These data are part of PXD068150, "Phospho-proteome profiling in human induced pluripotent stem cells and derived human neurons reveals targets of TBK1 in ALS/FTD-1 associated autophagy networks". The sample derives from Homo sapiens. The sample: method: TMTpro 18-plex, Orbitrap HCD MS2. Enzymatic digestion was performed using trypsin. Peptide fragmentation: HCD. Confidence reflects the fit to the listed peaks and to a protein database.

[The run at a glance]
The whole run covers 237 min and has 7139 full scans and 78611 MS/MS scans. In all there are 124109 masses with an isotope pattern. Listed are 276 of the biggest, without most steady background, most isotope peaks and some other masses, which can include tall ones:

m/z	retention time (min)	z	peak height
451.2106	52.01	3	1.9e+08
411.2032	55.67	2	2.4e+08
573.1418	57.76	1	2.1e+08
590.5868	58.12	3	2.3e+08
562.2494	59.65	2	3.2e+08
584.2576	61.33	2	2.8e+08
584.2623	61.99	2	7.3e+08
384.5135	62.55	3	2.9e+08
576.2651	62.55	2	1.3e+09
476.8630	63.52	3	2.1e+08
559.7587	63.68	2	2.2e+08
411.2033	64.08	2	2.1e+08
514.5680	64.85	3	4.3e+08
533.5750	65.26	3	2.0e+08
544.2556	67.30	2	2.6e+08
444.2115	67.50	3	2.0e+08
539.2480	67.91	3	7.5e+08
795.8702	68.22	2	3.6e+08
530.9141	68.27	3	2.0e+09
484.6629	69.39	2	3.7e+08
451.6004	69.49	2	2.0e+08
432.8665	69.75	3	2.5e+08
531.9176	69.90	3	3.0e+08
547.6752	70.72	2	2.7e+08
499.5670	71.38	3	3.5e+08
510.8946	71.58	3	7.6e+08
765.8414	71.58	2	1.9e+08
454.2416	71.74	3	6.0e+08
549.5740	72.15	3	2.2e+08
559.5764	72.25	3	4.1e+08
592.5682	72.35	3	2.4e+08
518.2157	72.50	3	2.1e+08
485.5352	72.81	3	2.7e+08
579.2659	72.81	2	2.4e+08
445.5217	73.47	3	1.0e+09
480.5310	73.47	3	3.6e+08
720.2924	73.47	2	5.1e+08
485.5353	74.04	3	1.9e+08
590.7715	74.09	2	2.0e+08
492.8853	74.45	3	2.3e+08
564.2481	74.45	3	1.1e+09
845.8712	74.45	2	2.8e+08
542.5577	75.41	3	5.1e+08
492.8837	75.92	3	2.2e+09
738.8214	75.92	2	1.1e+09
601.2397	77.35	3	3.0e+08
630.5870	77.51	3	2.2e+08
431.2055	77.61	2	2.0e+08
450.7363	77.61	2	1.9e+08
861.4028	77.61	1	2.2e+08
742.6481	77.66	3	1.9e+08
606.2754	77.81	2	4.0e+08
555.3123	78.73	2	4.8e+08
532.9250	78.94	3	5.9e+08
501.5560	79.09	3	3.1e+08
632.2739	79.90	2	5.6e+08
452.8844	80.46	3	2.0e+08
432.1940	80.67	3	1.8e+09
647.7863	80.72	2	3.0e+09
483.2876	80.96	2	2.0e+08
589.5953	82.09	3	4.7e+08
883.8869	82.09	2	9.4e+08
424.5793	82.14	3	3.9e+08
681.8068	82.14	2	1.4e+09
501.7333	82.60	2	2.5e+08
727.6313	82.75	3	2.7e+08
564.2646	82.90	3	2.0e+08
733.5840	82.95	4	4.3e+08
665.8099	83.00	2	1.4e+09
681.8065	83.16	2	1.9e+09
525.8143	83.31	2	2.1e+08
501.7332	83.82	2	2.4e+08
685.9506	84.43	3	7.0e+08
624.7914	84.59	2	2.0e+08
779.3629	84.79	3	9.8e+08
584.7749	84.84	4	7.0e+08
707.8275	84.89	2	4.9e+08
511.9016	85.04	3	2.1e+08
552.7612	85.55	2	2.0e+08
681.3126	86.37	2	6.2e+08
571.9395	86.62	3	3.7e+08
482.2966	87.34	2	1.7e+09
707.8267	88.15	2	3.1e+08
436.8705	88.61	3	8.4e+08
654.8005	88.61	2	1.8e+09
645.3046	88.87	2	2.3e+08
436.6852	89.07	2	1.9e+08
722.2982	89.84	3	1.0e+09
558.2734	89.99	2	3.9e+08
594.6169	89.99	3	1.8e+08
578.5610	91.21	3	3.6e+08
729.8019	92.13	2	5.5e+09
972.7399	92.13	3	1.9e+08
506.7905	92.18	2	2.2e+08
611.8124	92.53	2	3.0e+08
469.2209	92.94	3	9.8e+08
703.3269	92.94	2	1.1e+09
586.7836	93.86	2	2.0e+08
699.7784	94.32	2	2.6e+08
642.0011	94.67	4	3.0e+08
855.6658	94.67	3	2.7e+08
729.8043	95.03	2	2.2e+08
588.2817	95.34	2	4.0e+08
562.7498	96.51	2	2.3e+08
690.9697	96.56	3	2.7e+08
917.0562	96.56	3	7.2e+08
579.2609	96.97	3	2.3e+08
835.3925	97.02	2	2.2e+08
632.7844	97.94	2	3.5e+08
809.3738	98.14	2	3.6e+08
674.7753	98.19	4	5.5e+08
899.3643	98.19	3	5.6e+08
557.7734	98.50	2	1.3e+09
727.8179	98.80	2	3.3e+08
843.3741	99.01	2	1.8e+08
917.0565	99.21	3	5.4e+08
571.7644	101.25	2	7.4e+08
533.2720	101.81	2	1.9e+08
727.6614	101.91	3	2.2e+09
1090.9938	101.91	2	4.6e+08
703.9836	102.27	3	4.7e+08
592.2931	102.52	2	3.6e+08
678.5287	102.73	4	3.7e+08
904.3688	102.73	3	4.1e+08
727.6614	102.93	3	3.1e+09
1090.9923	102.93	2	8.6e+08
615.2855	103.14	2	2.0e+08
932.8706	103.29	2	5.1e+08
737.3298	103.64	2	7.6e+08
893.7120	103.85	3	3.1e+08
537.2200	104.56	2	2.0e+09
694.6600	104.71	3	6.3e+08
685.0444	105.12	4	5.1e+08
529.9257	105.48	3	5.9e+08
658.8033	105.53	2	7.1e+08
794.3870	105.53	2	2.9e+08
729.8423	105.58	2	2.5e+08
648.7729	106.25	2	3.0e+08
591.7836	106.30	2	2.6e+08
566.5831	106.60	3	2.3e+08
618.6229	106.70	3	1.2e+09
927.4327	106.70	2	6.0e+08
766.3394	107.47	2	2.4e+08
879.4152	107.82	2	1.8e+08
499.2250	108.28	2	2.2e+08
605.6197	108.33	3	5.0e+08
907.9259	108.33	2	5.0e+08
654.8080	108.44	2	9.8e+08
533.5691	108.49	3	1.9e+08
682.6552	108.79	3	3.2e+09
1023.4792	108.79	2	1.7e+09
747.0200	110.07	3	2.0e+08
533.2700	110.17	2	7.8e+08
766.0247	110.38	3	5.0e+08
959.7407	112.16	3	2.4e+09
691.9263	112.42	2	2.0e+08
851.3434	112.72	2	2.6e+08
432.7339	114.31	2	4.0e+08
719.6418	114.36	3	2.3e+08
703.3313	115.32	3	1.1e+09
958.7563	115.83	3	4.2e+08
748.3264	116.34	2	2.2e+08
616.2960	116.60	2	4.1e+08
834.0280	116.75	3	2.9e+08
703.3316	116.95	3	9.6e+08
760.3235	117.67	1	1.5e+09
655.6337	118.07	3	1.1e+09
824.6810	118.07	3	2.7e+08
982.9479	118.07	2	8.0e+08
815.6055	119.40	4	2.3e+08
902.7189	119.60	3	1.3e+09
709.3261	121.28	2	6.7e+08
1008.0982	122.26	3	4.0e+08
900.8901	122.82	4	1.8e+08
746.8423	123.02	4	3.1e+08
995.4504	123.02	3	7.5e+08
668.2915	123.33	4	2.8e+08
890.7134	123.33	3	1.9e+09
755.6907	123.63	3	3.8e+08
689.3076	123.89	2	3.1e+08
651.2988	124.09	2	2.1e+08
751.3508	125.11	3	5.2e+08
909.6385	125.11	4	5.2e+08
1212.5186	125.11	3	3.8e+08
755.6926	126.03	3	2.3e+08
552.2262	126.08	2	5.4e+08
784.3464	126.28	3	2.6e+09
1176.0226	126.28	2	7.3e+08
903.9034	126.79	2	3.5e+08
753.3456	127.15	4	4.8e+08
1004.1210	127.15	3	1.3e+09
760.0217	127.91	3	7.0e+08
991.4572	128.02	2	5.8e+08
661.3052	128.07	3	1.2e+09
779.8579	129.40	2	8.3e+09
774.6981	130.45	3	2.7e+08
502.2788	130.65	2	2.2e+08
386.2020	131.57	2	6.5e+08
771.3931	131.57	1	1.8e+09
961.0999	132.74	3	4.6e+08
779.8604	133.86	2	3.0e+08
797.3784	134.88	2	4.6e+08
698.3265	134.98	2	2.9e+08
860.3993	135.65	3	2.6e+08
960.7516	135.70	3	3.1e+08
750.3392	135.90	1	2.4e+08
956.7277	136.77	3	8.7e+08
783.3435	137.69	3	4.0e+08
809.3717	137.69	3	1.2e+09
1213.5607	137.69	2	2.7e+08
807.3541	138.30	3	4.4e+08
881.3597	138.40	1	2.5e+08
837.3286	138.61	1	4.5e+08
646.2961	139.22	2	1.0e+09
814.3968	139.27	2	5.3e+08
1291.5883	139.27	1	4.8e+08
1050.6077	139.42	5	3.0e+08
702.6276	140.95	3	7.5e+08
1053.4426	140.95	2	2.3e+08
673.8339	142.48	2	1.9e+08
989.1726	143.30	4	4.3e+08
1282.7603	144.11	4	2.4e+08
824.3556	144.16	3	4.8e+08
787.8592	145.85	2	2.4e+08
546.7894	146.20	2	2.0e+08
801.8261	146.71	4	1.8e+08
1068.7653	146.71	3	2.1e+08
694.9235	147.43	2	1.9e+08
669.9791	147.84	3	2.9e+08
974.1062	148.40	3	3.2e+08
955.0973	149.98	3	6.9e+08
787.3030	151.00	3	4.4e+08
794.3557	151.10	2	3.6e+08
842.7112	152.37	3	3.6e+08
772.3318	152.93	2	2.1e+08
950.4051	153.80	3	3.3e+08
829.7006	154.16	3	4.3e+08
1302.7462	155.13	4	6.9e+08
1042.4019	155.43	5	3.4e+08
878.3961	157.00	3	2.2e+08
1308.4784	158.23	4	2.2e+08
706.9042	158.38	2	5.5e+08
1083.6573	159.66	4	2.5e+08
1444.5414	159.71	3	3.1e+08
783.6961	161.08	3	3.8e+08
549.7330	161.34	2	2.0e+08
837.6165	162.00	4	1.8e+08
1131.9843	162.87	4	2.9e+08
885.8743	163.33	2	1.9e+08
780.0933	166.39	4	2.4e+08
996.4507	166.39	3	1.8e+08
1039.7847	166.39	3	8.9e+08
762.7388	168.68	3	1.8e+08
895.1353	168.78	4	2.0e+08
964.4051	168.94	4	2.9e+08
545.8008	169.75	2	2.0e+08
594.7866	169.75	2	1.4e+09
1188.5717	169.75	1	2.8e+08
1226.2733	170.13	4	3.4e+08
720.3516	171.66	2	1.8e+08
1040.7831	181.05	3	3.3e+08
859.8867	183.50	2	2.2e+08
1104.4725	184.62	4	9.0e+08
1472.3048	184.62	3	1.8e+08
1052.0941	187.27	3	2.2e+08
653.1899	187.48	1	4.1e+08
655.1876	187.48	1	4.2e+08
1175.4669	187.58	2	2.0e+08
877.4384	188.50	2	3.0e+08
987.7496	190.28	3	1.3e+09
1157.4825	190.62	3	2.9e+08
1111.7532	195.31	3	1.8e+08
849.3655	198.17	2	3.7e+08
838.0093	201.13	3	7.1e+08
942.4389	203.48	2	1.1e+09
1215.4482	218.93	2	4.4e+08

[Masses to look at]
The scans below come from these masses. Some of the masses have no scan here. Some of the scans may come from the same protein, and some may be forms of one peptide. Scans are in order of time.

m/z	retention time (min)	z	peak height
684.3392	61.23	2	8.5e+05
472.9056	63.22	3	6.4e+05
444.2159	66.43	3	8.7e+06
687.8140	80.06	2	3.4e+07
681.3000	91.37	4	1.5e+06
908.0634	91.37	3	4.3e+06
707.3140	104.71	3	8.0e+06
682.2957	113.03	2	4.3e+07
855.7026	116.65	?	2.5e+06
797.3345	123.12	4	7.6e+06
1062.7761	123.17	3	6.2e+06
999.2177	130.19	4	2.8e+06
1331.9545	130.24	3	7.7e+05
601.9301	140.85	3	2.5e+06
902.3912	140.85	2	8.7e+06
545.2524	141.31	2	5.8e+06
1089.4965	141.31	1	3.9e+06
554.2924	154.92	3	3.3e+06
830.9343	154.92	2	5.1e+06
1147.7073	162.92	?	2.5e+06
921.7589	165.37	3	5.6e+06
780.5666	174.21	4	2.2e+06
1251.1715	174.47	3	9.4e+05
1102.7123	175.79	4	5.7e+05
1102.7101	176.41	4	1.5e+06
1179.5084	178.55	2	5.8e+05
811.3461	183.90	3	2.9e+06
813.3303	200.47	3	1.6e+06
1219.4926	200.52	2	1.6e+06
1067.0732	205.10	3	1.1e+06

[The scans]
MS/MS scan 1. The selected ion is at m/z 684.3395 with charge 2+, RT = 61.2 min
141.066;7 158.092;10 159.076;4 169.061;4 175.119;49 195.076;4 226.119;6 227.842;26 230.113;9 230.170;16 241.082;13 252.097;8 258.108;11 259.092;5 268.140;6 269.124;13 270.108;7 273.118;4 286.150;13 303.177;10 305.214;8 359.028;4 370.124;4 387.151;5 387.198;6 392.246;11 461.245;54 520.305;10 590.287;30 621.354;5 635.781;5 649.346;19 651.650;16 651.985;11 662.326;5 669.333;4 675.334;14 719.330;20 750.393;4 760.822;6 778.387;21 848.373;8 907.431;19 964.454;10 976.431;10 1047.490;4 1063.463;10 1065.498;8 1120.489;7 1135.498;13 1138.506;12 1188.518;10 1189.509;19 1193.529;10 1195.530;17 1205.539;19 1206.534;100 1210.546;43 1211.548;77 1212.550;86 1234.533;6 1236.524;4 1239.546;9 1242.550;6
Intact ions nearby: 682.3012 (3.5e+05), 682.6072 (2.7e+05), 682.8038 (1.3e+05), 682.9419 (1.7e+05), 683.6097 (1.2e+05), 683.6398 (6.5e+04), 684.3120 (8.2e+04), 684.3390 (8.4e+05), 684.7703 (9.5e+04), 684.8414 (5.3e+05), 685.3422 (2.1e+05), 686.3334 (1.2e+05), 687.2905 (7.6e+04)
Interpretation: (tmtpro)-SQEEEGTQR
Confidence: 99%
Peak assignments: y1-17 at 158.09 | y1 at 175.12 | y2-17 at 286.15 | y2 at 303.18 | whole tag at 305.21 | int. QEE at 387.15 | y3-17 at 387.20 | b1 at 392.25 | y4 at 461.25 | b2 at 520.31 | y5 at 590.29 | a3 at 621.35 | b3 at 649.35 | prec-18^2+ at 675.33 | y6 at 719.33 | a4 at 750.39 | b4 at 778.39 | y7 at 848.37 | b5 at 907.43 | b6 at 964.45 | y8 at 976.43 | b7-18 at 1047.49 | b7 at 1065.50

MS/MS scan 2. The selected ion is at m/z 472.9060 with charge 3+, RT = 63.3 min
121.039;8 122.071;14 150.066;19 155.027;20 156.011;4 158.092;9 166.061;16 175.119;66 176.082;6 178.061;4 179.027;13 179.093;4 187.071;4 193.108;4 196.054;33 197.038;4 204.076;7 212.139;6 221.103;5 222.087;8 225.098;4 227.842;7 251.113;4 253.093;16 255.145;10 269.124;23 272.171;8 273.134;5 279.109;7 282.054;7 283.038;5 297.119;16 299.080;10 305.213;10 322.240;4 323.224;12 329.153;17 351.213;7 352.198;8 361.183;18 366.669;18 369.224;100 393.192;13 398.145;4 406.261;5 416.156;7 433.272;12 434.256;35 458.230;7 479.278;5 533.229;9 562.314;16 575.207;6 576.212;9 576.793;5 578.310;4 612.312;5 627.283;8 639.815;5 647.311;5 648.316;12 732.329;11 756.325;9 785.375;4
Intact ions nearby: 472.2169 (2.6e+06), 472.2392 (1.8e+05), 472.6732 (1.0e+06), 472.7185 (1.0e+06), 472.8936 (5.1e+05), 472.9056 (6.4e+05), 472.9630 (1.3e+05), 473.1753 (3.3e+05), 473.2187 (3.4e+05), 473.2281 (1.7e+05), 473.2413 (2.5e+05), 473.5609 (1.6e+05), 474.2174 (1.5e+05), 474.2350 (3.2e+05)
Interpretation: (tmtpro)-QEVEGEHER
Confidence: 99%
Peak assignments: y1-17 at 158.09 | y1 at 175.12 | whole tag at 305.21 | b1 at 433.27 | b2 at 562.31 | y5 at 627.28 | y6 at 756.33

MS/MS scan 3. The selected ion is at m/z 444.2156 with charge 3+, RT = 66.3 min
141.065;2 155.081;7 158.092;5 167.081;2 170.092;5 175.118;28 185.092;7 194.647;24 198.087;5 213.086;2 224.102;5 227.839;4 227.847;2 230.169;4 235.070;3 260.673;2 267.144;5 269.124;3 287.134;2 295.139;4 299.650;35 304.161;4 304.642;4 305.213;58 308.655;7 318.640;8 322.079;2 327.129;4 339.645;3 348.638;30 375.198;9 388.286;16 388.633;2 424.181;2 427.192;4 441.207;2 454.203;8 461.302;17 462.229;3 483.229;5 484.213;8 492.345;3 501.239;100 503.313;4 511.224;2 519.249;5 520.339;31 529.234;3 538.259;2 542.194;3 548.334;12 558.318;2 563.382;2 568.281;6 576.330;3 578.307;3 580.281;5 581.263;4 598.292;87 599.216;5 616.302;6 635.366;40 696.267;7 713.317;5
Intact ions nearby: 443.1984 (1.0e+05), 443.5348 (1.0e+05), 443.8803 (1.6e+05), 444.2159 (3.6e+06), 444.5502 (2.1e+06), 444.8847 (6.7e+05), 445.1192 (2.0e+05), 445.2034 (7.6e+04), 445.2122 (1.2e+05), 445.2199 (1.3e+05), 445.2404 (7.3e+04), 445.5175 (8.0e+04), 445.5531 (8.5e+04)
Interpretation: (tmtpro)-GSVSPGEAS(ph)R
Confidence: 55%
Other candidates: (tmtpro)-GSVSGPEAS(ph)R 20%; none of these 25%
Peak assignments for the first candidate: int. PG at 155.08 | y1-17 at 158.09 | int. SP-18 at 167.08 | y1 at 175.12 | int. SP at 185.09 | y6-98^2+ at 299.65 | whole tag at 305.21 | y6^2+ at 348.64 | y5-98 at 501.24 | a3 at 520.34 | y4 at 542.19 | b3 at 548.33 | y6-98 at 598.29 | y5 at 599.22 | b4 at 635.37 | y6 at 696.27

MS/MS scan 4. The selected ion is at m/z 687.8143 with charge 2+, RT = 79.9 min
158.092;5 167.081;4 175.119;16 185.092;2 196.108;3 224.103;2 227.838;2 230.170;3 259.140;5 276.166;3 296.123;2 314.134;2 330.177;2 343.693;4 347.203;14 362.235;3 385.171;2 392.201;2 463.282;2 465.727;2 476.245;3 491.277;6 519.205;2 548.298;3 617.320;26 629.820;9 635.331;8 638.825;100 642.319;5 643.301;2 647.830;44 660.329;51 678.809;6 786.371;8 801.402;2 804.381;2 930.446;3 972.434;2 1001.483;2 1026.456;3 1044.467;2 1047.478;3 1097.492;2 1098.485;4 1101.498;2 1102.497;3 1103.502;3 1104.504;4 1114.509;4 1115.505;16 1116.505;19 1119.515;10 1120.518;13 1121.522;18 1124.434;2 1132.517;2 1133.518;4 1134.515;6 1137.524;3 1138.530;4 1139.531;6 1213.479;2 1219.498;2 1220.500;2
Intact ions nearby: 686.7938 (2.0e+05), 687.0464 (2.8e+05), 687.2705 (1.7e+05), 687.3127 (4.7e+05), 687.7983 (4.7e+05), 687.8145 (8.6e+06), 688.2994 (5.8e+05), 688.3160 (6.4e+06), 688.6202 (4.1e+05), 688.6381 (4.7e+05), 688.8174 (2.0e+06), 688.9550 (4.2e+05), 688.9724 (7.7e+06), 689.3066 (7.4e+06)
Interpretation: (tmtpro)-GEGS(ph)PSEATR
Confidence: 98%
Peak assignments: y1-17 at 158.09 | int. PS-18 at 167.08 | y1 at 175.12 | int. PS at 185.09 | y2-17 at 259.14 | y2 at 276.17 | int. PSE-18 at 296.12 | int. PSE at 314.13 | y3-17 at 330.18 | y3 at 347.20 | b1 at 362.24 | int. PSEA at 385.17 | a2 at 463.28 | y4 at 476.25 | b2 at 491.28 | b3 at 548.30 | b4-98 at 617.32 | prec-98^2+ at 638.83 | y6-18 at 642.32 | y6-17 at 643.30 | y6 at 660.33 | prec-18^2+ at 678.81 | y8-98 at 786.37 | b6-98 at 801.40 | b7-98 at 930.45 | b8-98 at 1001.48

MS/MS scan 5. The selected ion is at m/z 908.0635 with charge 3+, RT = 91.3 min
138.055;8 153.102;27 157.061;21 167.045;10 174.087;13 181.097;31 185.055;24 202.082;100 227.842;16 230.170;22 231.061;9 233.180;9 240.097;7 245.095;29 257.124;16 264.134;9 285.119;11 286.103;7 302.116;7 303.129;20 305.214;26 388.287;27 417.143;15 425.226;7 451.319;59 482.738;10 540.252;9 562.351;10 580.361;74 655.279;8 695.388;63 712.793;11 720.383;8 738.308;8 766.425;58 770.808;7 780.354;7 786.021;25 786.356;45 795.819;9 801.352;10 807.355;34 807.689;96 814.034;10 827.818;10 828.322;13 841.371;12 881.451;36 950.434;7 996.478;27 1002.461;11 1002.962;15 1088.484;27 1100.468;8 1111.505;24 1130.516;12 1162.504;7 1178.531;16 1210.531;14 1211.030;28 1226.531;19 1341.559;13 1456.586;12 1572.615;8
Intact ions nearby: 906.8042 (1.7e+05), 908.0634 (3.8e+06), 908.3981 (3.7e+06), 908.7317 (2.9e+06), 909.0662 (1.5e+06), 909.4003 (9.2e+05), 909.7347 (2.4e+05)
Interpretation: SNTPM(ox)GDK(tmtpro)DDDDDDDADEK(tmtpro)
Confidence: 99%
Peak assignments: a2 at 174.09 | b2-17 at 185.06 | b2 at 202.08 | int. DD at 231.06 | int. PM(ox) at 245.10 | b3-18 at 285.12 | b3-17 at 286.10 | int. PM(ox)G at 302.12 | b3 at 303.13 | whole tag at 305.21 | int. PM(ox)GD at 417.14 | y1 at 451.32 | y2-18 at 562.35 | y2 at 580.36 | y3 at 695.39 | int. GDK(tmtpro)D at 720.38 | y4 at 766.43 | y16^3+ at 807.36 | y16^3+ iso1 at 807.69 | y5 at 881.45 | y6 at 996.48 | y12^2+ at 1002.46 | y12^2+ iso1 at 1002.96 | y14^2+ at 1088.48 | y7 at 1111.51 | y16-64^2+ at 1178.53 | y16^2+ at 1210.53 | y16^2+ iso1 at 1211.03 | y8 at 1226.53 | y9 at 1341.56 | y10 at 1456.59

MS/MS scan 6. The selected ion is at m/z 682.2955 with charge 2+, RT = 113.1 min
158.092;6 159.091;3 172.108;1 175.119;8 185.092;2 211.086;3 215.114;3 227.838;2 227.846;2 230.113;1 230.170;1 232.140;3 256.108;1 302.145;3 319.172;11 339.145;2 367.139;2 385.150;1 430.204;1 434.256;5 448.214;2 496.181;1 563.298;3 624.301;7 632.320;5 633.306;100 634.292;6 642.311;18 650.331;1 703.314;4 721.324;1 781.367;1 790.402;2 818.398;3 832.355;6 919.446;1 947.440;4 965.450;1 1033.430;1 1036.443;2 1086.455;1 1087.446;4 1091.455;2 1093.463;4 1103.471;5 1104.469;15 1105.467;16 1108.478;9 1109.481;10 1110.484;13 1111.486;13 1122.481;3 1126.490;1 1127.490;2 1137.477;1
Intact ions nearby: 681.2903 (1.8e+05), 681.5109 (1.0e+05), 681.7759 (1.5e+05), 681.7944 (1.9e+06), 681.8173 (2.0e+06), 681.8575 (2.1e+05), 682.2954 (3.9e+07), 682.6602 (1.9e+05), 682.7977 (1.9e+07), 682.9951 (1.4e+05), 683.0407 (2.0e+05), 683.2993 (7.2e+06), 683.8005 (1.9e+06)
Interpretation: (tmtpro)-EES(ph)WESGR
Confidence: 99%
Peak assignments: y1-17 at 158.09 | immonium W at 159.09 | y1 at 175.12 | y2-17 at 215.11 | y2 at 232.14 | y3-17 at 302.15 | y3 at 319.17 | y4-18 at 430.20 | b1 at 434.26 | y4 at 448.21 | b2 at 563.30 | b3-98 at 632.32 | prec-98^2+ at 633.31 | y5 at 634.29 | y6-98 at 703.31 | b4-98 at 818.40 | y7-98 at 832.36 | b5-98 at 947.44

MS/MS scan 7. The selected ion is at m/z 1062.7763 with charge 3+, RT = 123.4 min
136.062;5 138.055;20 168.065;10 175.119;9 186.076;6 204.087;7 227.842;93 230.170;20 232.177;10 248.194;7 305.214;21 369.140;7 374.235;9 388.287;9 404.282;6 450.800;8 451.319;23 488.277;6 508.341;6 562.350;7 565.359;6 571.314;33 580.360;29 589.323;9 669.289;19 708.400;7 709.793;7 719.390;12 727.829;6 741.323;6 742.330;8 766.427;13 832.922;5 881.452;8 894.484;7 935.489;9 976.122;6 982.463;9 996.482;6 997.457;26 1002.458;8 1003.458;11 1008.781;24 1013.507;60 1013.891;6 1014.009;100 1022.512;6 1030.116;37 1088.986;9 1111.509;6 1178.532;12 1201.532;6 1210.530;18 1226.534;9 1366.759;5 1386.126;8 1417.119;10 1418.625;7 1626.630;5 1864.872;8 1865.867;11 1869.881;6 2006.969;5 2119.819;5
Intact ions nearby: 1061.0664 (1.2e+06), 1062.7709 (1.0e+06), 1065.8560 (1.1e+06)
Compared with scan 5, this peptide measures about 464.14 Da heavier. Recurring here: that scan's y2, y4, y5, y6, y7, y8, y12^2+ and y16^2+.
Interpretation: (tmtpro)-S(ph)NT(ph)PM(ox)GDK(tmtpro)DDDDDDDADEK(tmtpro)
Confidence: 99%
Peak assignments: whole tag at 305.21 | y1 at 451.32 | b2-98 at 488.28 | y2-18 at 562.35 | y2 at 580.36 | b3-98 at 669.29 | y4 at 766.43 | y5 at 881.45 | y6 at 996.48 | y12^2+ at 1002.46 | prec-98^3+ at 1030.12 | y7 at 1111.51 | y16-64^2+ at 1178.53 | y16-18^2+ at 1201.53 | y16^2+ at 1210.53 | y8 at 1226.53

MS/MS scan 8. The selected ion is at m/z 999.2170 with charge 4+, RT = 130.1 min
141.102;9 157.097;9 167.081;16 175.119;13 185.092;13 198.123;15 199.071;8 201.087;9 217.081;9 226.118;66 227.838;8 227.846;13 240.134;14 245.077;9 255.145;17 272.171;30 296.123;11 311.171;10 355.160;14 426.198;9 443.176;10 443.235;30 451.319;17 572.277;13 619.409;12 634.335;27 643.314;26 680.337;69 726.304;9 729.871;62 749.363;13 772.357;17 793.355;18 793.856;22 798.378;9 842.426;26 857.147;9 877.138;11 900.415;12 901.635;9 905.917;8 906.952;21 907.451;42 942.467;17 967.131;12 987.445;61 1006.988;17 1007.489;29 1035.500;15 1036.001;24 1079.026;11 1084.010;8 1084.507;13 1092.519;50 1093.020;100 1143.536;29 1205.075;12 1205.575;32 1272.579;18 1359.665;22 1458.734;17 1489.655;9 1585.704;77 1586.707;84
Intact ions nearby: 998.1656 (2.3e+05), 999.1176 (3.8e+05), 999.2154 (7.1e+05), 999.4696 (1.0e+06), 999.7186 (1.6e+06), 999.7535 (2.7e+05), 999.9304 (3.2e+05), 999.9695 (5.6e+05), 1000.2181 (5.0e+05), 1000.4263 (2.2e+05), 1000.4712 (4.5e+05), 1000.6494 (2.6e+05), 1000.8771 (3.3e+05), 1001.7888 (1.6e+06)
Interpretation: (tmtpro)-AEEDRPLEDVPQEAEGNPQPSEEGVSQEAEGNPR
Confidence: 99%
Peak assignments: int. GV at 157.10 | int. PS-18 at 167.08 | y1 at 175.12 | int. PS at 185.09 | int. PQ-28 at 198.12 | int. SE-18 at 199.07 | int. EA at 201.09 | int. SE at 217.08 | int. PQ at 226.12 | int. ED at 245.08 | y2-17 at 255.15 | y2 at 272.17 | int. PQE at 355.16 | int. PQEA at 426.20 | int. PSEE at 443.18 | y4 at 443.24 | y5 at 572.28 | b3 at 634.34 | y6 at 643.31 | b9^2+ at 680.34 | b10^2+ at 729.87 | b4 at 749.36 | y7 at 772.36 | y15^2+ at 793.36 | y15^2+ iso1 at 793.86 | b12^2+ at 842.43 | y8 at 900.42 | y17^2+ at 905.92 | b13^2+ at 906.95 | b13^2+ iso1 at 907.45 | b14^2+ at 942.47 | y9 at 987.45 | b15^2+ at 1006.99 | b15^2+ iso1 at 1007.49 | b16^2+ at 1035.50 | b16^2+ iso1 at 1036.00 | b17-17^2+ at 1084.01 | b17-17^2+ iso1 at 1084.51 | b17^2+ at 1092.52 | b17^2+ iso1 at 1093.02 | y11 at 1143.54 | b19^2+ at 1205.08 | b19^2+ iso1 at 1205.58 | y12 at 1272.58 | b9 at 1359.67 | b10 at 1458.73 | y15 at 1585.70 | y15 iso1 at 1586.71

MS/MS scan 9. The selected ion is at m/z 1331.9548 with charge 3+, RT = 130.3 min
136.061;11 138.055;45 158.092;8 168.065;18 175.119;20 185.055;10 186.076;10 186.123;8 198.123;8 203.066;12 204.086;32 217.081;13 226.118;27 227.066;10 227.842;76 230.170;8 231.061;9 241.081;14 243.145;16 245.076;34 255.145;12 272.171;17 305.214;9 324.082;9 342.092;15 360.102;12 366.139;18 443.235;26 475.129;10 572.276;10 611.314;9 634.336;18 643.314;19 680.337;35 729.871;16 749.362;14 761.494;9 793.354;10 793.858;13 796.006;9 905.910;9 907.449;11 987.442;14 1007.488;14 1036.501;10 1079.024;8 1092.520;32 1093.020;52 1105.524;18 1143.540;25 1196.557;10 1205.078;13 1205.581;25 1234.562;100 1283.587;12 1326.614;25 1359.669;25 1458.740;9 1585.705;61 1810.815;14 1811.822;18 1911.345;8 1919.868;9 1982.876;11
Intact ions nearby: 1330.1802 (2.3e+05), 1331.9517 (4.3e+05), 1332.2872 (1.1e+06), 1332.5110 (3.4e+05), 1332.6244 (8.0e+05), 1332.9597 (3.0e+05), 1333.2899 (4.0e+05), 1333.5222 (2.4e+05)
Same neutral mass as scan 8, at another charge and at about the same time. The peaks in common include scan 8's y4, y5, y6, y9, y11, y15, y15^2+ and y17^2+.
Interpretation: (tmtpro)-AEEDRPLEDVPQEAEGNPQPSEEGVSQEAEGNPR
Confidence: 90%
Peak assignments: y1-17 at 158.09 | y1 at 175.12 | y2-17 at 255.15 | y2 at 272.17 | whole tag at 305.21 | y4 at 443.24 | y5 at 572.28 | b3 at 634.34 | y6 at 643.31 | b9^2+ at 680.34 | b10^2+ at 729.87 | b4 at 749.36 | y15^2+ at 793.35 | y15^2+ iso1 at 793.86 | y17^2+ at 905.91 | y9 at 987.44 | b17^2+ at 1092.52 | b17^2+ iso1 at 1093.02 | y11 at 1143.54 | b19-17^2+ at 1196.56 | b19^2+ at 1205.08 | b19^2+ iso1 at 1205.58 | b9 at 1359.67 | b10 at 1458.74 | y15 at 1585.71 | y17 at 1810.82 | y17 iso1 at 1811.82

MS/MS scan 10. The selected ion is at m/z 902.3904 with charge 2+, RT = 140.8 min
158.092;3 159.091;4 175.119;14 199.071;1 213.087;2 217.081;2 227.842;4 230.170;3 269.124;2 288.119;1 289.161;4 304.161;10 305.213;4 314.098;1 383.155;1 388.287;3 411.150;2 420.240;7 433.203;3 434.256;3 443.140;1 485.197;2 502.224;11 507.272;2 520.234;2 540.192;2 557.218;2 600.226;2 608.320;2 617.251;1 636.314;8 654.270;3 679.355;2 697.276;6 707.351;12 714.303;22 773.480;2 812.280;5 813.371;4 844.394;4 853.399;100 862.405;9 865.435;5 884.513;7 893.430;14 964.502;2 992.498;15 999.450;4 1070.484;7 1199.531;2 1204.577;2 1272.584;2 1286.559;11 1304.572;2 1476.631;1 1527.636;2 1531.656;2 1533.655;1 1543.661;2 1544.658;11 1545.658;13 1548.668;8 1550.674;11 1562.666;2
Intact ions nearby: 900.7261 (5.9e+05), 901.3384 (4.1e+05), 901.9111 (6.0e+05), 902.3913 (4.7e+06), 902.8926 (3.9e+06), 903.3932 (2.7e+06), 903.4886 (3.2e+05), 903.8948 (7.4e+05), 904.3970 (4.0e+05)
Interpretation: (tmtpro)-DSEAWVPDS(ph)EER
Confidence: 99%
Peak assignments: y1-17 at 158.09 | immonium W at 159.09 | y1 at 175.12 | int. SE-18 at 199.07 | int. PD at 213.09 | int. SE at 217.08 | int. SEA at 288.12 | y2 at 304.16 | whole tag at 305.21 | b1 at 420.24 | y3 at 433.20 | y4-98 at 502.22 | b2 at 507.27 | a3 at 608.32 | y5-98 at 617.25 | b3 at 636.31 | a4 at 679.36 | b4 at 707.35 | y6-98 at 714.30 | y6 at 812.28 | y7-98 at 813.37 | prec-98^2+ at 853.40 | a5 at 865.44 | b5 at 893.43 | a6 at 964.50 | b6 at 992.50 | y8-98 at 999.45 | y9-98 at 1070.48 | y10-98 at 1199.53 | b8 at 1204.58 | y11-98 at 1286.56

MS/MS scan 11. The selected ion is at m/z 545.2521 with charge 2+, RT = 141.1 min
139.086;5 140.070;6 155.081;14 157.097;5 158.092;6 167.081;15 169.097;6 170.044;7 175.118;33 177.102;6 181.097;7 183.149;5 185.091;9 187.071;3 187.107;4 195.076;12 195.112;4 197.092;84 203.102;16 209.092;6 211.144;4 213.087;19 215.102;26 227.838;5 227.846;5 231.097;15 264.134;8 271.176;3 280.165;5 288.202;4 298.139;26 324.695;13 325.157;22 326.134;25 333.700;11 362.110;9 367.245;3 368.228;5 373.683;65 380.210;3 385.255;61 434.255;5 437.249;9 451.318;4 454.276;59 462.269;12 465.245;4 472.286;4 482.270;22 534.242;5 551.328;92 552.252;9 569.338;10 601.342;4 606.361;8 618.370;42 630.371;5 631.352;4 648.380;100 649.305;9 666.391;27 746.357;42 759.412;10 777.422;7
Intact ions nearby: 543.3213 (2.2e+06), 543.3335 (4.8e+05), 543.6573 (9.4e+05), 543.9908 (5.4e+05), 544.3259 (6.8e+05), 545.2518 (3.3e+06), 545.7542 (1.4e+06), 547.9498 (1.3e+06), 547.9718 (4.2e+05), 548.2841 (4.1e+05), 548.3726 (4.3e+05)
Interpretation: (ac)-ATEPPS(ph)PLR
Confidence: 99%
Peak assignments: y1-17 at 158.09 | y1 at 175.12 | int. PL-28 at 183.15 | a2 at 187.11 | int. PP at 195.11 | b2-18 at 197.09 | int. TE-28 at 203.10 | int. PL at 211.14 | int. TE-18 at 213.09 | b2 at 215.10 | int. TE at 231.10 | y2-17 at 271.18 | y2 at 288.20 | y6-98^2+ at 324.70 | y5^2+ at 325.16 | b3-18 at 326.13 | int. PPS(ph) at 362.11 | y3-18 at 367.25 | y3-17 at 368.23 | y6^2+ at 373.68 | y3 at 385.26 | y4-98 at 454.28 | y4-18 at 534.24 | y5-98 at 551.33 | y4 at 552.25 | y6-98 at 648.38 | y5 at 649.31 | y6 at 746.36 | y7-98 at 777.42

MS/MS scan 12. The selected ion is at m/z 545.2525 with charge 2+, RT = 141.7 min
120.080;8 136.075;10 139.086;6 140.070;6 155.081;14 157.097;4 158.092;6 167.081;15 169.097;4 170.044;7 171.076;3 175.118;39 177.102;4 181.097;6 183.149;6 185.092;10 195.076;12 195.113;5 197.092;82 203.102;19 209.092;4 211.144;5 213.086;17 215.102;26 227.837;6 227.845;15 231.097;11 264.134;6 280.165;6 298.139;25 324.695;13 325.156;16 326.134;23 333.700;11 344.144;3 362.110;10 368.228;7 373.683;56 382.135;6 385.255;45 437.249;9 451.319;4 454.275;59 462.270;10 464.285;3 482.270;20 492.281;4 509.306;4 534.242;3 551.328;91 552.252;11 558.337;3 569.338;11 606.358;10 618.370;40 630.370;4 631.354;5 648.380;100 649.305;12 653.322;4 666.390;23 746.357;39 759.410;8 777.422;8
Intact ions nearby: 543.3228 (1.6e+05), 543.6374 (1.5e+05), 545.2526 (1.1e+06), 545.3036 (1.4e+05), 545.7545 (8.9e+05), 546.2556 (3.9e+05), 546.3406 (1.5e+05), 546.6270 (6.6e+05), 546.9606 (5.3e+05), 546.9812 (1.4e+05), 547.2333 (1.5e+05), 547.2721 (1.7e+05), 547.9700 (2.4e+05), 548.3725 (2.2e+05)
The same precursor as scan 11. The peaks in common include that scan's b2, y1, y3, y4, y5, y5^2+, y6 and y6^2+.
Interpretation: (ac)-ATEPPS(ph)PLR
Confidence: 99%
Peak assignments: y1-17 at 158.09 | y1 at 175.12 | int. PL-28 at 183.15 | int. PP at 195.11 | b2-18 at 197.09 | int. TE-28 at 203.10 | int. PL at 211.14 | int. TE-18 at 213.09 | b2 at 215.10 | int. TE at 231.10 | y6-98^2+ at 324.70 | y5^2+ at 325.16 | b3-18 at 326.13 | b3 at 344.14 | int. PPS(ph) at 362.11 | y3-17 at 368.23 | y6^2+ at 373.68 | y3 at 385.26 | y4-98 at 454.28 | y4-18 at 534.24 | y5-98 at 551.33 | y4 at 552.25 | y6-98 at 648.38 | y5 at 649.31 | y6 at 746.36 | y7-98 at 777.42

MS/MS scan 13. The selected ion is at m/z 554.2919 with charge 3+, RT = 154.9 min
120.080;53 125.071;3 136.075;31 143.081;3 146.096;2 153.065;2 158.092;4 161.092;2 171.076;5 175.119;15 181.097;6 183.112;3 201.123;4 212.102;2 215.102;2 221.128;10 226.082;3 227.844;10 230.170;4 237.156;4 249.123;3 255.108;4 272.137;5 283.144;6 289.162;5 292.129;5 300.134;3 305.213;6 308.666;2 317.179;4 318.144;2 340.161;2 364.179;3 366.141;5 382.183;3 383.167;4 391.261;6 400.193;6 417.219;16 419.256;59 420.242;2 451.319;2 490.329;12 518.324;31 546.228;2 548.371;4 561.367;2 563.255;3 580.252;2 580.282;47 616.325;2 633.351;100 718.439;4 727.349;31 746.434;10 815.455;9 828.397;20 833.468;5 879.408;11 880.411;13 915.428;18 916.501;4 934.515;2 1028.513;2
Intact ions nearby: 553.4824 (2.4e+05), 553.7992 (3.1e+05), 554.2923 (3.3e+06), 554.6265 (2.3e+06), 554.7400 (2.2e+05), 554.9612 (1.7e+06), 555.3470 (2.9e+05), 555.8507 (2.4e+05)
Interpretation: (tmtpro)-NVDLSTFYQNR
Confidence: 99%
Peak assignments: immonium F at 120.08 | immonium Y at 136.08 | y1-17 at 158.09 | y1 at 175.12 | int. LS-18 at 183.11 | int. LS at 201.12 | int. VD at 215.10 | int. TF-28 at 221.13 | int. TF at 249.12 | y2-17 at 272.14 | y2 at 289.16 | int. YQ at 292.13 | whole tag at 305.21 | y5^2+ at 364.18 | a1 at 391.26 | y3-17 at 400.19 | y3 at 417.22 | b1 at 419.26 | a2 at 490.33 | b2 at 518.32 | y4-17 at 563.26 | y4 at 580.28 | b3-17 at 616.33 | b3 at 633.35 | a4 at 718.44 | y5 at 727.35 | b4 at 746.43 | b5-18 at 815.46 | y6 at 828.40 | b5 at 833.47 | y7 at 915.43 | b6-18 at 916.50 | b6 at 934.52 | y8 at 1028.51

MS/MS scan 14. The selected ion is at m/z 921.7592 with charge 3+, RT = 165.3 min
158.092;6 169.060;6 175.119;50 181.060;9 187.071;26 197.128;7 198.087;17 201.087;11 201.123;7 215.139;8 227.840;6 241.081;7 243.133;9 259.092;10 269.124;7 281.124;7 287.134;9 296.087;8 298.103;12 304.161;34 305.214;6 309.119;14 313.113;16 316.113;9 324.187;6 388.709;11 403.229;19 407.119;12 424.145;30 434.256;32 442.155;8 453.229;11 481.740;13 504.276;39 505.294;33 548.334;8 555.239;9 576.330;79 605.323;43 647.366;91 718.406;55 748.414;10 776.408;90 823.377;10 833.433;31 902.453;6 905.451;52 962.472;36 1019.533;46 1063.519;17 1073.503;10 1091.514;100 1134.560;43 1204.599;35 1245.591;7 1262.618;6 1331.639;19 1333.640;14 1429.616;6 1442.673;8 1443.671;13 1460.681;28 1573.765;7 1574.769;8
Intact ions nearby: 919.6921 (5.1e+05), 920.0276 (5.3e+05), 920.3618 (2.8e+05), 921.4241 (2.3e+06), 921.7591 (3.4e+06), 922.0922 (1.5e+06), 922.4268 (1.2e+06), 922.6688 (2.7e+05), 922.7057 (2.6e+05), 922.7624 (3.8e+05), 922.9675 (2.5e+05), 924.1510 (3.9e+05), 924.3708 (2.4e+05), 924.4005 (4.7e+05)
Interpretation: none found

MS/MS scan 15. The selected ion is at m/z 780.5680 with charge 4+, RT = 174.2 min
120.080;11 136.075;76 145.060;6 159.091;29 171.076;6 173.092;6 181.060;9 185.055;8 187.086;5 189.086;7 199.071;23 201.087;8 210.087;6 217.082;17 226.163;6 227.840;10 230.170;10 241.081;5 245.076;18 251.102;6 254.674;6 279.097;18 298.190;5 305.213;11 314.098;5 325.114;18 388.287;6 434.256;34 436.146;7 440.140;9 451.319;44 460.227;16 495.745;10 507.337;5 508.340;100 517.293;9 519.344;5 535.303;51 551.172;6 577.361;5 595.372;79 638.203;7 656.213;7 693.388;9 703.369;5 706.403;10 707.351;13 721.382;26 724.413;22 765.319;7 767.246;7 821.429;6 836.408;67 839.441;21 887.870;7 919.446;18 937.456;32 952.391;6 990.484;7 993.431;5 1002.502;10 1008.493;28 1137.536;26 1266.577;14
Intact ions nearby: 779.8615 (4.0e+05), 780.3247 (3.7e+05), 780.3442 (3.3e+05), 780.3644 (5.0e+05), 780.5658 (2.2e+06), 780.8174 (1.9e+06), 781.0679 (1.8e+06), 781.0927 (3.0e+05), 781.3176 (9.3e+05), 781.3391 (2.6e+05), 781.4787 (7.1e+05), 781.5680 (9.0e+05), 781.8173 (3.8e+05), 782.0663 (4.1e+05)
Interpretation: (tmtpro)-ETWDTAEEDS(ph)GTDS(ph)EYDESGK(tmtpro)
Confidence: 40%
Other candidates: (tmtpro)-ETWDTAEEDS(ph)GT(ph)DSEYDESGK(tmtpro) 30%; (tmtpro)-ETWDTAEEDSGT(ph)DS(ph)EYDESGK(tmtpro) 25%
Peak assignments for the first candidate: immonium Y at 136.08 | int. SG at 145.06 | immonium W at 159.09 | int. TA at 173.09 | int. DT-28 at 189.09 | int. DT-18 at 199.07 | int. AE at 201.09 | int. DT at 217.08 | y1^2+ at 226.16 | int. ED at 245.08 | int. YD-28 at 251.10 | y2^2+ at 254.67 | int. YD at 279.10 | y3^2+ at 298.19 | whole tag at 305.21 | b1 at 434.26 | y1 at 451.32 | y2 at 508.34 | b2-18 at 517.29 | b2 at 535.30 | y3-18 at 577.36 | y3 at 595.37 | a3 at 693.39 | b3-18 at 703.37 | y4-18 at 706.40 | b3 at 721.38 | y4 at 724.41 | y5-18 at 821.43 | b4 at 836.41 | y5 at 839.44 | b5-18 at 919.45 | b5 at 937.46 | b6-18 at 990.48 | y6 at 1002.50 | b6 at 1008.49 | b7 at 1137.54 | b8 at 1266.58

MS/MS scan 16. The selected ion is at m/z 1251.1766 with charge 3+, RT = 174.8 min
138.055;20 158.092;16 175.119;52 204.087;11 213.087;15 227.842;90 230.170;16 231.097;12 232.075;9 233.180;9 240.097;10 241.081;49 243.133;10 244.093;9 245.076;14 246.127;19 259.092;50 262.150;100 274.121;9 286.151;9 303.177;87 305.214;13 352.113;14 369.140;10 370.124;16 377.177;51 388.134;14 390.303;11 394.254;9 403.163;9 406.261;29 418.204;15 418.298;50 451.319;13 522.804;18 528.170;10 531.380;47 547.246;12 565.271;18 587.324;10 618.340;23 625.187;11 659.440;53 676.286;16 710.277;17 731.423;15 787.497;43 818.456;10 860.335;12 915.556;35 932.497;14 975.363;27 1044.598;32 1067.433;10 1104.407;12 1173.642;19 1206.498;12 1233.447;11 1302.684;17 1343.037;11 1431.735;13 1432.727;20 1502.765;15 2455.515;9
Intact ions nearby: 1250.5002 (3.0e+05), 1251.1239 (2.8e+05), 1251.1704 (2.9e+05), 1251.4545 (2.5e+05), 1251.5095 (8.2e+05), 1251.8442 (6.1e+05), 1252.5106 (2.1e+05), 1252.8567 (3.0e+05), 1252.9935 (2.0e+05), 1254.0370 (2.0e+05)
Interpretation: (tmtpro)-LLQQQEEEEAC(cam)LEEEEEEEDS(ph)DEEDQR
Confidence: 99%
Peak assignments: y1-17 at 158.09 | y1 at 175.12 | int. EE-28 at 231.10 | int. AC(cam) at 232.08 | int. EE-18 at 241.08 | int. LE at 243.13 | int. DQ at 244.09 | int. ED at 245.08 | int. C(cam)L-28 at 246.13 | int. EE at 259.09 | int. C(cam)L at 274.12 | y2-17 at 286.15 | y2 at 303.18 | whole tag at 305.21 | int. EEE-18 at 370.12 | int. EEE at 388.13 | a1 at 390.30 | int. C(cam)LE at 403.16 | y3 at 418.20 | b1 at 418.30 | y8-18^2+ at 528.17 | b2 at 531.38 | y4 at 547.25 | b3 at 659.44 | y5 at 676.29 | b4 at 787.50 | y7-98 at 860.34 | b5 at 915.56 | y8-98 at 975.36 | b6 at 1044.60 | y9-98 at 1104.41 | b7 at 1173.64 | y10-98 at 1233.45 | b8 at 1302.68 | b9 at 1431.74 | b9 iso1 at 1432.73 | b10 at 1502.77

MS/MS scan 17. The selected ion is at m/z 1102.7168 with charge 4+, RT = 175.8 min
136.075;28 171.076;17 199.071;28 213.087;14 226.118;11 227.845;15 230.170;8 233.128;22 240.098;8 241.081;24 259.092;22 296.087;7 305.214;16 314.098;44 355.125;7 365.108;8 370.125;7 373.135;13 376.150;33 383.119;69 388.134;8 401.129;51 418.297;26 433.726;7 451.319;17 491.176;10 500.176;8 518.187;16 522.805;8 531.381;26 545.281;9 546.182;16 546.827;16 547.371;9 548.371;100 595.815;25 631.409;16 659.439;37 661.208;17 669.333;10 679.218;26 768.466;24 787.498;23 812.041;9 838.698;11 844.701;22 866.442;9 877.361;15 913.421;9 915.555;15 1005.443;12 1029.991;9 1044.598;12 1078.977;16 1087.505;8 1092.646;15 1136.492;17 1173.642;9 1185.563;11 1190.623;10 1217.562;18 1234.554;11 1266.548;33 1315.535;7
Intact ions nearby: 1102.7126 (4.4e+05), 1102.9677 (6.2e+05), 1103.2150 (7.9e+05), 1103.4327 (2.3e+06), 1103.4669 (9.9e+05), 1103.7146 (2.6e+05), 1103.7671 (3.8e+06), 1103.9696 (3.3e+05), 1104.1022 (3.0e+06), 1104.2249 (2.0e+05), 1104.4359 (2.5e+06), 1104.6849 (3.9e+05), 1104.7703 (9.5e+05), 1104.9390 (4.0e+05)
Compared with scan 16, the neutral mass is about 656.33 Da heavier. The peaks in common include scan 16's b1, b2, b3, b4, b5, b6 and b7.
Interpretation: (tmtpro)-LLQQQEEEEAC(cam)LEEEEEEEDS(ph)DEEDQRS(ph)GK(tmtpro)
Confidence: 90%
Peak assignments: whole tag at 305.21 | b1 at 418.30 | y1 at 451.32 | b2 at 531.38 | b3 at 659.44 | b4 at 787.50 | b5 at 915.56 | b6 at 1044.60 | b7 at 1173.64 | y7-18 at 1185.56

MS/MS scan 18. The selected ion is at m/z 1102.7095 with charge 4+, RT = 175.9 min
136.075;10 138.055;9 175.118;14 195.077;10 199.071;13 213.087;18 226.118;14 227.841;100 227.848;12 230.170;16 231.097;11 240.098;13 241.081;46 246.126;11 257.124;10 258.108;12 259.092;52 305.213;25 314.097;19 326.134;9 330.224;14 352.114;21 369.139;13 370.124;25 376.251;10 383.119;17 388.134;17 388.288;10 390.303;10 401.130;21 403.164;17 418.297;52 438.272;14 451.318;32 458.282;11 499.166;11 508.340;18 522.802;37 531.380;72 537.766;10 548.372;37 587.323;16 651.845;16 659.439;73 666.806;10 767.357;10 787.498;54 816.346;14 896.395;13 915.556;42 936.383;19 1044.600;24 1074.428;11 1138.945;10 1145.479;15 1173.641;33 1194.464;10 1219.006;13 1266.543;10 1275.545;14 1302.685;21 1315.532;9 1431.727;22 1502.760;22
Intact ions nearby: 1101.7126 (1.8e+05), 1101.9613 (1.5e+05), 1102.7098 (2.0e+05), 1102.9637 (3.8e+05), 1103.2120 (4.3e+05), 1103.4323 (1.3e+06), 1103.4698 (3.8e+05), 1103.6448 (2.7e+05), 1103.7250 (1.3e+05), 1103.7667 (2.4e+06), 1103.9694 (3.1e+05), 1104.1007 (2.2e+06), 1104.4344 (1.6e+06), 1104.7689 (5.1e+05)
The same precursor as scan 17 and at about the same time. Recurring here: scan 17's b1, b2, b3, b4, b5, b6, b7 and y1.
Interpretation: (tmtpro)-LLQQQEEEEAC(cam)LEEEEEEEDS(ph)DEEDQRS(ph)GK(tmtpro)
Confidence: 99%
Peak assignments: whole tag at 305.21 | int. EEE-18 at 370.12 | int. EEE at 388.13 | a1 at 390.30 | int. C(cam)LE at 403.16 | b1 at 418.30 | y1 at 451.32 | y2 at 508.34 | b2 at 531.38 | y6^2+ at 537.77 | b3 at 659.44 | y8^2+ at 666.81 | b4 at 787.50 | y11-98^2+ at 816.35 | b5 at 915.56 | b6 at 1044.60 | y15-98^2+ at 1074.43 | y16-98^2+ at 1138.95 | b7 at 1173.64 | b8 at 1302.69 | b9 at 1431.73 | b10 at 1502.76

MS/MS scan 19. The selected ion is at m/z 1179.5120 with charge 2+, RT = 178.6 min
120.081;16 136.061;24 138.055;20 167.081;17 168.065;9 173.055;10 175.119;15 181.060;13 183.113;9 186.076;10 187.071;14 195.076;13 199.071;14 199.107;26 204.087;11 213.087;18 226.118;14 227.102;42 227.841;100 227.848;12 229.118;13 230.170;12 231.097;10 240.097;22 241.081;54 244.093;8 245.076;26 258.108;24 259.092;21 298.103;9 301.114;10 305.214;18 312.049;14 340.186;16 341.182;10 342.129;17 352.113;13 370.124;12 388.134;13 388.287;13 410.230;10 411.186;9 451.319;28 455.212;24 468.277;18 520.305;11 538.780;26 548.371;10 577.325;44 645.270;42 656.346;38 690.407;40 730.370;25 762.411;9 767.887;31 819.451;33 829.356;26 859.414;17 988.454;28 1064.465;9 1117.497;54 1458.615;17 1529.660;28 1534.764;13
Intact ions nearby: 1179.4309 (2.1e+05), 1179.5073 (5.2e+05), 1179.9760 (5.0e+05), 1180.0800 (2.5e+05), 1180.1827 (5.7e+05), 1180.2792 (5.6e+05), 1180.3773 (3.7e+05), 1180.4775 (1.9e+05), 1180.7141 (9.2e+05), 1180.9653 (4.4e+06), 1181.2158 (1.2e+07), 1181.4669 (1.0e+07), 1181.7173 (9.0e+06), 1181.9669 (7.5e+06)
Interpretation: (tmtpro)-YFDEEEPEDAPSPELDGD
Confidence: 90%
Peak assignments: immonium F at 120.08 | y2-18 at 173.06 | whole tag at 305.21 | int. PEL at 340.19 | int. PED at 342.13 | int. EEE-18 at 370.12 | int. EEE at 388.13 | int. PSPE at 411.19 | int. PELD at 455.21 | b1 at 468.28 | y6 at 645.27 | b3 at 730.37 | y8 at 829.36 | b4 at 859.41 | b5 at 988.45 | b6 at 1117.50 | b9 at 1458.62 | b10 at 1529.66

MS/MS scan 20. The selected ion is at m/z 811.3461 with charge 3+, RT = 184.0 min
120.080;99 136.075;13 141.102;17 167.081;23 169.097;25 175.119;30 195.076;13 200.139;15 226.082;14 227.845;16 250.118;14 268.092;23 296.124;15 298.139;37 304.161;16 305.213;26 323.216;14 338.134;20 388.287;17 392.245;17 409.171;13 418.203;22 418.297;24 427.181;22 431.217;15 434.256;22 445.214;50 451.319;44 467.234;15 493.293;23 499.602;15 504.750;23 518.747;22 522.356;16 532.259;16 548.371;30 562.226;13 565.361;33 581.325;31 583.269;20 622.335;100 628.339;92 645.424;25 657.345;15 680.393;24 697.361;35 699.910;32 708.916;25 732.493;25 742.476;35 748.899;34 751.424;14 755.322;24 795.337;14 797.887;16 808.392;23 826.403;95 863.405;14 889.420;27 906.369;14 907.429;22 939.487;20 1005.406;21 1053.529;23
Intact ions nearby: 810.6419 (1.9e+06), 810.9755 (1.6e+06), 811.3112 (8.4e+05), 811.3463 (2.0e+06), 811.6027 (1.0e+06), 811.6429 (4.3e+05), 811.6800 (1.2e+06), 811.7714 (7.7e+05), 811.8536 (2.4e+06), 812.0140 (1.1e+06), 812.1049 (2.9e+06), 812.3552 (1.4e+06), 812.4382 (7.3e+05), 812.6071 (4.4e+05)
Interpretation: (tmtpro)-STETS(ph)DFENIES(ph)PLNER
Confidence: 55%
Other candidates: (tmtpro)-STET(ph)SDFENIES(ph)PLNER 40%
Peak assignments for the first candidate: immonium F at 120.08 | y1 at 175.12 | y2 at 304.16 | whole tag at 305.21 | b1 at 392.25 | y3 at 418.20 | b2 at 493.29 | b3 at 622.34 | y5 at 628.34 | y6-98 at 697.36 | y6 at 795.34 | y7-98 at 826.40 | y7-18 at 906.37 | b6-98 at 907.43 | y8-98 at 939.49 | b6 at 1005.41 | y9-98 at 1053.53

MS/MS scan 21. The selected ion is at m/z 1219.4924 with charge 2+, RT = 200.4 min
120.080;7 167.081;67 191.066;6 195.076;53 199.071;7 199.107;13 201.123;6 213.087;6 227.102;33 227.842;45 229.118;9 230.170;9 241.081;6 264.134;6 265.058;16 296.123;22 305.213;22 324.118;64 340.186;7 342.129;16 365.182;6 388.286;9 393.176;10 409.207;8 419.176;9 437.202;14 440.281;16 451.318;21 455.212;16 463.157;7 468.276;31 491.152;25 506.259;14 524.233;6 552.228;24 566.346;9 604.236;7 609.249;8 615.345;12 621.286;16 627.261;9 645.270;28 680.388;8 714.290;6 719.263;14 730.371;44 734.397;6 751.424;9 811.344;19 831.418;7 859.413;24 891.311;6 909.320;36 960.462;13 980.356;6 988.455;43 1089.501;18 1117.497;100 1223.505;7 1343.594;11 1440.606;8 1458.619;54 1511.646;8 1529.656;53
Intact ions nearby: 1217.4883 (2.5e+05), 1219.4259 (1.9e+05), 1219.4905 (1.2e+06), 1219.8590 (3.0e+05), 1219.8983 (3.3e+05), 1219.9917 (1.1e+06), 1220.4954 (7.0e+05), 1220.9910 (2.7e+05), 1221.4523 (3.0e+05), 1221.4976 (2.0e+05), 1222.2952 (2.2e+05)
Relative to scan 19, this peptide measures about 79.96 Da heavier. Shared peaks include scan 19's b1, b3, b4, b5, b6, b9, b10 and y6. Shifted by that mass: scan 19's y8 to 909.32.
Interpretation: (tmtpro)-YFDEEEPEDAPS(ph)PELDGD
Confidence: 99%
Peak assignments: immonium F at 120.08 | y2 at 191.07 | int. EP-28 at 199.11 | int. LD-28 at 201.12 | int. EP at 227.10 | int. LD at 229.12 | int. PS(ph) at 265.06 | whole tag at 305.21 | int. PED-18 at 324.12 | int. PEL at 340.19 | int. PED at 342.13 | y4 at 419.18 | a1 at 440.28 | int. PELD at 455.21 | b1 at 468.28 | int. PS(ph)PE at 491.15 | int. PS(ph)PEL at 604.24 | b2 at 615.35 | y6-18 at 627.26 | y6 at 645.27 | y7-98 at 714.29 | int. PS(ph)PELD at 719.26 | b3 at 730.37 | y8-98 at 811.34 | a4 at 831.42 | b4 at 859.41 | y8-18 at 891.31 | y8 at 909.32 | a5 at 960.46 | y9 at 980.36 | b5 at 988.46 | a6 at 1089.50 | b6 at 1117.50 | y12-98 at 1223.51 | b8 at 1343.59 | b9-18 at 1440.61 | b9 at 1458.62 | b10-18 at 1511.65 | b10 at 1529.66

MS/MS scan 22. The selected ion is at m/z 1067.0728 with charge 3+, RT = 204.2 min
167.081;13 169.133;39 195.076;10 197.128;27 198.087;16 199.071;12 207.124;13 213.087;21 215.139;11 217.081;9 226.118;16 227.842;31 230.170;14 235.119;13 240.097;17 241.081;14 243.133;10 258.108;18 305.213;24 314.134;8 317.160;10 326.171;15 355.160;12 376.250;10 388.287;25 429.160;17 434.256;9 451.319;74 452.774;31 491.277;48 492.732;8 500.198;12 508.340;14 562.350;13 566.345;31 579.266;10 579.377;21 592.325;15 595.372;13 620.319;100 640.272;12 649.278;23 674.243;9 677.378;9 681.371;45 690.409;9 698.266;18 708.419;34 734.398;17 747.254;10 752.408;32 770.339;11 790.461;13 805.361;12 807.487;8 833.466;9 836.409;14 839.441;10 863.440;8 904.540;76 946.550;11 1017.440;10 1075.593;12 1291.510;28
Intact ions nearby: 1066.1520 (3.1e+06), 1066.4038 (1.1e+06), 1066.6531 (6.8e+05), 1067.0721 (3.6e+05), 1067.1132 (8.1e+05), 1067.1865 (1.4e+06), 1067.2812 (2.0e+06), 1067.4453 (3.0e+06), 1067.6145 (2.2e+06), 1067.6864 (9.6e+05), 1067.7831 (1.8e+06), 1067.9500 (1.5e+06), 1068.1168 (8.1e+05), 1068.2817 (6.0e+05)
Interpretation: (tmtpro)-ETWDT(ph)AEEDS(ph)GTDS(ph)EYDESGK(tmtpro)
Confidence: 20%
Other candidates: (tmtpro)-ETWDT(ph)AEEDS(ph)GT(ph)DSEYDESGK(tmtpro) 10%; (tmtpro)-ETWDT(ph)AEEDSGT(ph)DS(ph)EYDESGK(tmtpro) 10%; (tmtpro)-ETWDT(ph)AEEDS(ph)GTDSEY(ph)DESGK(tmtpro) 10%; none of these 50%
Peak assignments for the first candidate: whole tag at 305.21 | b1 at 434.26 | y1 at 451.32 | y2 at 508.34 | y3 at 595.37 | b4 at 836.41 | y5 at 839.44

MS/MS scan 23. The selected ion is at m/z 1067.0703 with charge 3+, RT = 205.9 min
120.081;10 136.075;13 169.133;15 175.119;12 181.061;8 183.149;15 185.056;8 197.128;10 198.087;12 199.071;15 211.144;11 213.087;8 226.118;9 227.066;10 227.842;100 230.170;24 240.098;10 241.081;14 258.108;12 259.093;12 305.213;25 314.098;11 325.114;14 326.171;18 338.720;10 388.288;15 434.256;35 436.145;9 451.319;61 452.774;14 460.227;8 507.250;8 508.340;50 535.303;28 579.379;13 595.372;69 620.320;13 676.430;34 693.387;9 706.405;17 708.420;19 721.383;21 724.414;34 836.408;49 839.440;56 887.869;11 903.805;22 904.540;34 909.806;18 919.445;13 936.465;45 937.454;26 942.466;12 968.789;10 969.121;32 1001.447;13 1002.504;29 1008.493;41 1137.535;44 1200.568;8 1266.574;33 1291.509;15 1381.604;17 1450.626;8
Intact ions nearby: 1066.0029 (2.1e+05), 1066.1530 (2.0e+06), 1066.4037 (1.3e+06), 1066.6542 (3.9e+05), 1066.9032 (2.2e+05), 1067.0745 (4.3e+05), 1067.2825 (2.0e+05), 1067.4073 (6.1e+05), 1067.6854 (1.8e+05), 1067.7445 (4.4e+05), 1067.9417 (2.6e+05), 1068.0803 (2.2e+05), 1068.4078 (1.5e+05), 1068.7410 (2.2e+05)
Interpretation: (tmtpro)-ETWDTAEEDS(ph)GT(ph)DS(ph)EYDESGK(tmtpro)
Confidence: 90%
Peak assignments: immonium Y at 136.08 | int. EE-18 at 241.08 | int. EE at 259.09 | whole tag at 305.21 | b1 at 434.26 | y1 at 451.32 | y2 at 508.34 | b2 at 535.30 | y3 at 595.37 | a3 at 693.39 | y4-18 at 706.41 | b3 at 721.38 | y4 at 724.41 | b4 at 836.41 | y5 at 839.44 | y12^2+ at 909.81 | b5-18 at 919.45 | b5 at 937.45 | y6 at 1002.50 | b6 at 1008.49 | b7 at 1137.54 | y8-98 at 1200.57 | b8 at 1266.57 | b9 at 1381.60 | b10-98 at 1450.63

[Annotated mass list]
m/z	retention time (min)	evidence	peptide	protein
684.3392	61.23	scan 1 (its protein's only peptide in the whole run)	(tmtpro)-SQEEEGTQR	MYO5C (rests on one peptide)
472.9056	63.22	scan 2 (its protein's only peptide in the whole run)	(tmtpro)-QEVEGEHER	CEP164 (rests on one peptide)
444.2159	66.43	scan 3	(tmtpro)-GSVSPGEAS(ph)R (uncertain)	-
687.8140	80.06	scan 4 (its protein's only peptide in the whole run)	(tmtpro)-GEGS(ph)PSEATR	C6orf132 (rests on one peptide)
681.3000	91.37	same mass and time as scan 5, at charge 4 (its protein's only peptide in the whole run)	SNTPM(ox)GDK(tmtpro)DDDDDDDADEK(tmtpro)	UBR4 (rests on one peptide)
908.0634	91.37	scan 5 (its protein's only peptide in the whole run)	SNTPM(ox)GDK(tmtpro)DDDDDDDADEK(tmtpro)	UBR4 (rests on one peptide)
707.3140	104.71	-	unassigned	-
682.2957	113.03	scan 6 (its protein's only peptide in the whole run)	(tmtpro)-EES(ph)WESGR	LUC7L (rests on one peptide)
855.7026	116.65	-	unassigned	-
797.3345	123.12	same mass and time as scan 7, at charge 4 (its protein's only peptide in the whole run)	(tmtpro)-S(ph)NT(ph)PM(ox)GDK(tmtpro)DDDDDDDADEK(tmtpro)	UBR4 (rests on one peptide)
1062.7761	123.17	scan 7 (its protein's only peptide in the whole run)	(tmtpro)-S(ph)NT(ph)PM(ox)GDK(tmtpro)DDDDDDDADEK(tmtpro)	UBR4 (rests on one peptide)
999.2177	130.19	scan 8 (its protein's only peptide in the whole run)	(tmtpro)-AEEDRPLEDVPQEAEGNPQPSEEGVSQEAEGNPR	TCEAL8 (rests on one peptide)
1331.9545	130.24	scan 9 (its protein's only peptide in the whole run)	(tmtpro)-AEEDRPLEDVPQEAEGNPQPSEEGVSQEAEGNPR	TCEAL8 (rests on one peptide)
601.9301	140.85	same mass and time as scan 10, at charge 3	(tmtpro)-DSEAWVPDS(ph)EER	CCDC97
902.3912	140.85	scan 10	(tmtpro)-DSEAWVPDS(ph)EER	CCDC97
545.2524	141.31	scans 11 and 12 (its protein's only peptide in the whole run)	(ac)-ATEPPS(ph)PLR	IPMK (rests on one peptide)
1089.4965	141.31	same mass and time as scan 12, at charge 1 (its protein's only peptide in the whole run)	(ac)-ATEPPS(ph)PLR	IPMK (rests on one peptide)
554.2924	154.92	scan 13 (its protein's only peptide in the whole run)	(tmtpro)-NVDLSTFYQNR	TOMM70 (rests on one peptide)
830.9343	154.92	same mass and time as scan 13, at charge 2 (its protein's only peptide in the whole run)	(tmtpro)-NVDLSTFYQNR	TOMM70 (rests on one peptide)
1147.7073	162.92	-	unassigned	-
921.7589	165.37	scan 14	unassigned	-
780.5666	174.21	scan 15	(tmtpro)-ETWDTAEEDS(ph)GTDS(ph)EYDESGK(tmtpro) (site uncertain)	USP47
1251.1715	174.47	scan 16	(tmtpro)-LLQQQEEEEAC(cam)LEEEEEEEDS(ph)DEEDQR	CCDC97
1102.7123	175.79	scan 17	(tmtpro)-LLQQQEEEEAC(cam)LEEEEEEEDS(ph)DEEDQRS(ph)GK(tmtpro)	CCDC97
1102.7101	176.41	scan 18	(tmtpro)-LLQQQEEEEAC(cam)LEEEEEEEDS(ph)DEEDQRS(ph)GK(tmtpro)	CCDC97
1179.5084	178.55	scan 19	(tmtpro)-YFDEEEPEDAPSPELDGD	CCDC97
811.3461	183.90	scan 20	(tmtpro)-STETS(ph)DFENIES(ph)PLNER (site uncertain)	USP47
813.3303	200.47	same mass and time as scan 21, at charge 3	(tmtpro)-YFDEEEPEDAPS(ph)PELDGD	CCDC97
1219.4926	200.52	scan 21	(tmtpro)-YFDEEEPEDAPS(ph)PELDGD	CCDC97
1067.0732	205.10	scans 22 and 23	(tmtpro)-ETWDTAEEDS(ph)GT(ph)DS(ph)EYDESGK(tmtpro)	USP47

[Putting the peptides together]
- Scans 10, 16, 17, 18, 19 and 21: 4 peptides of Coiled-coil domain-containing protein 97 (CCDC97, Q96F63). These scans cover residues 237-278 and 326-343 of its 343 residues.
- Scans 15, 20 and 23: 2 peptides of Ubiquitin carboxyl-terminal hydrolase 47 (USP47, Q96K76). These scans cover residues 899-915 and 1004-1024 of its 1375 residues. Scan 22 may belong here too.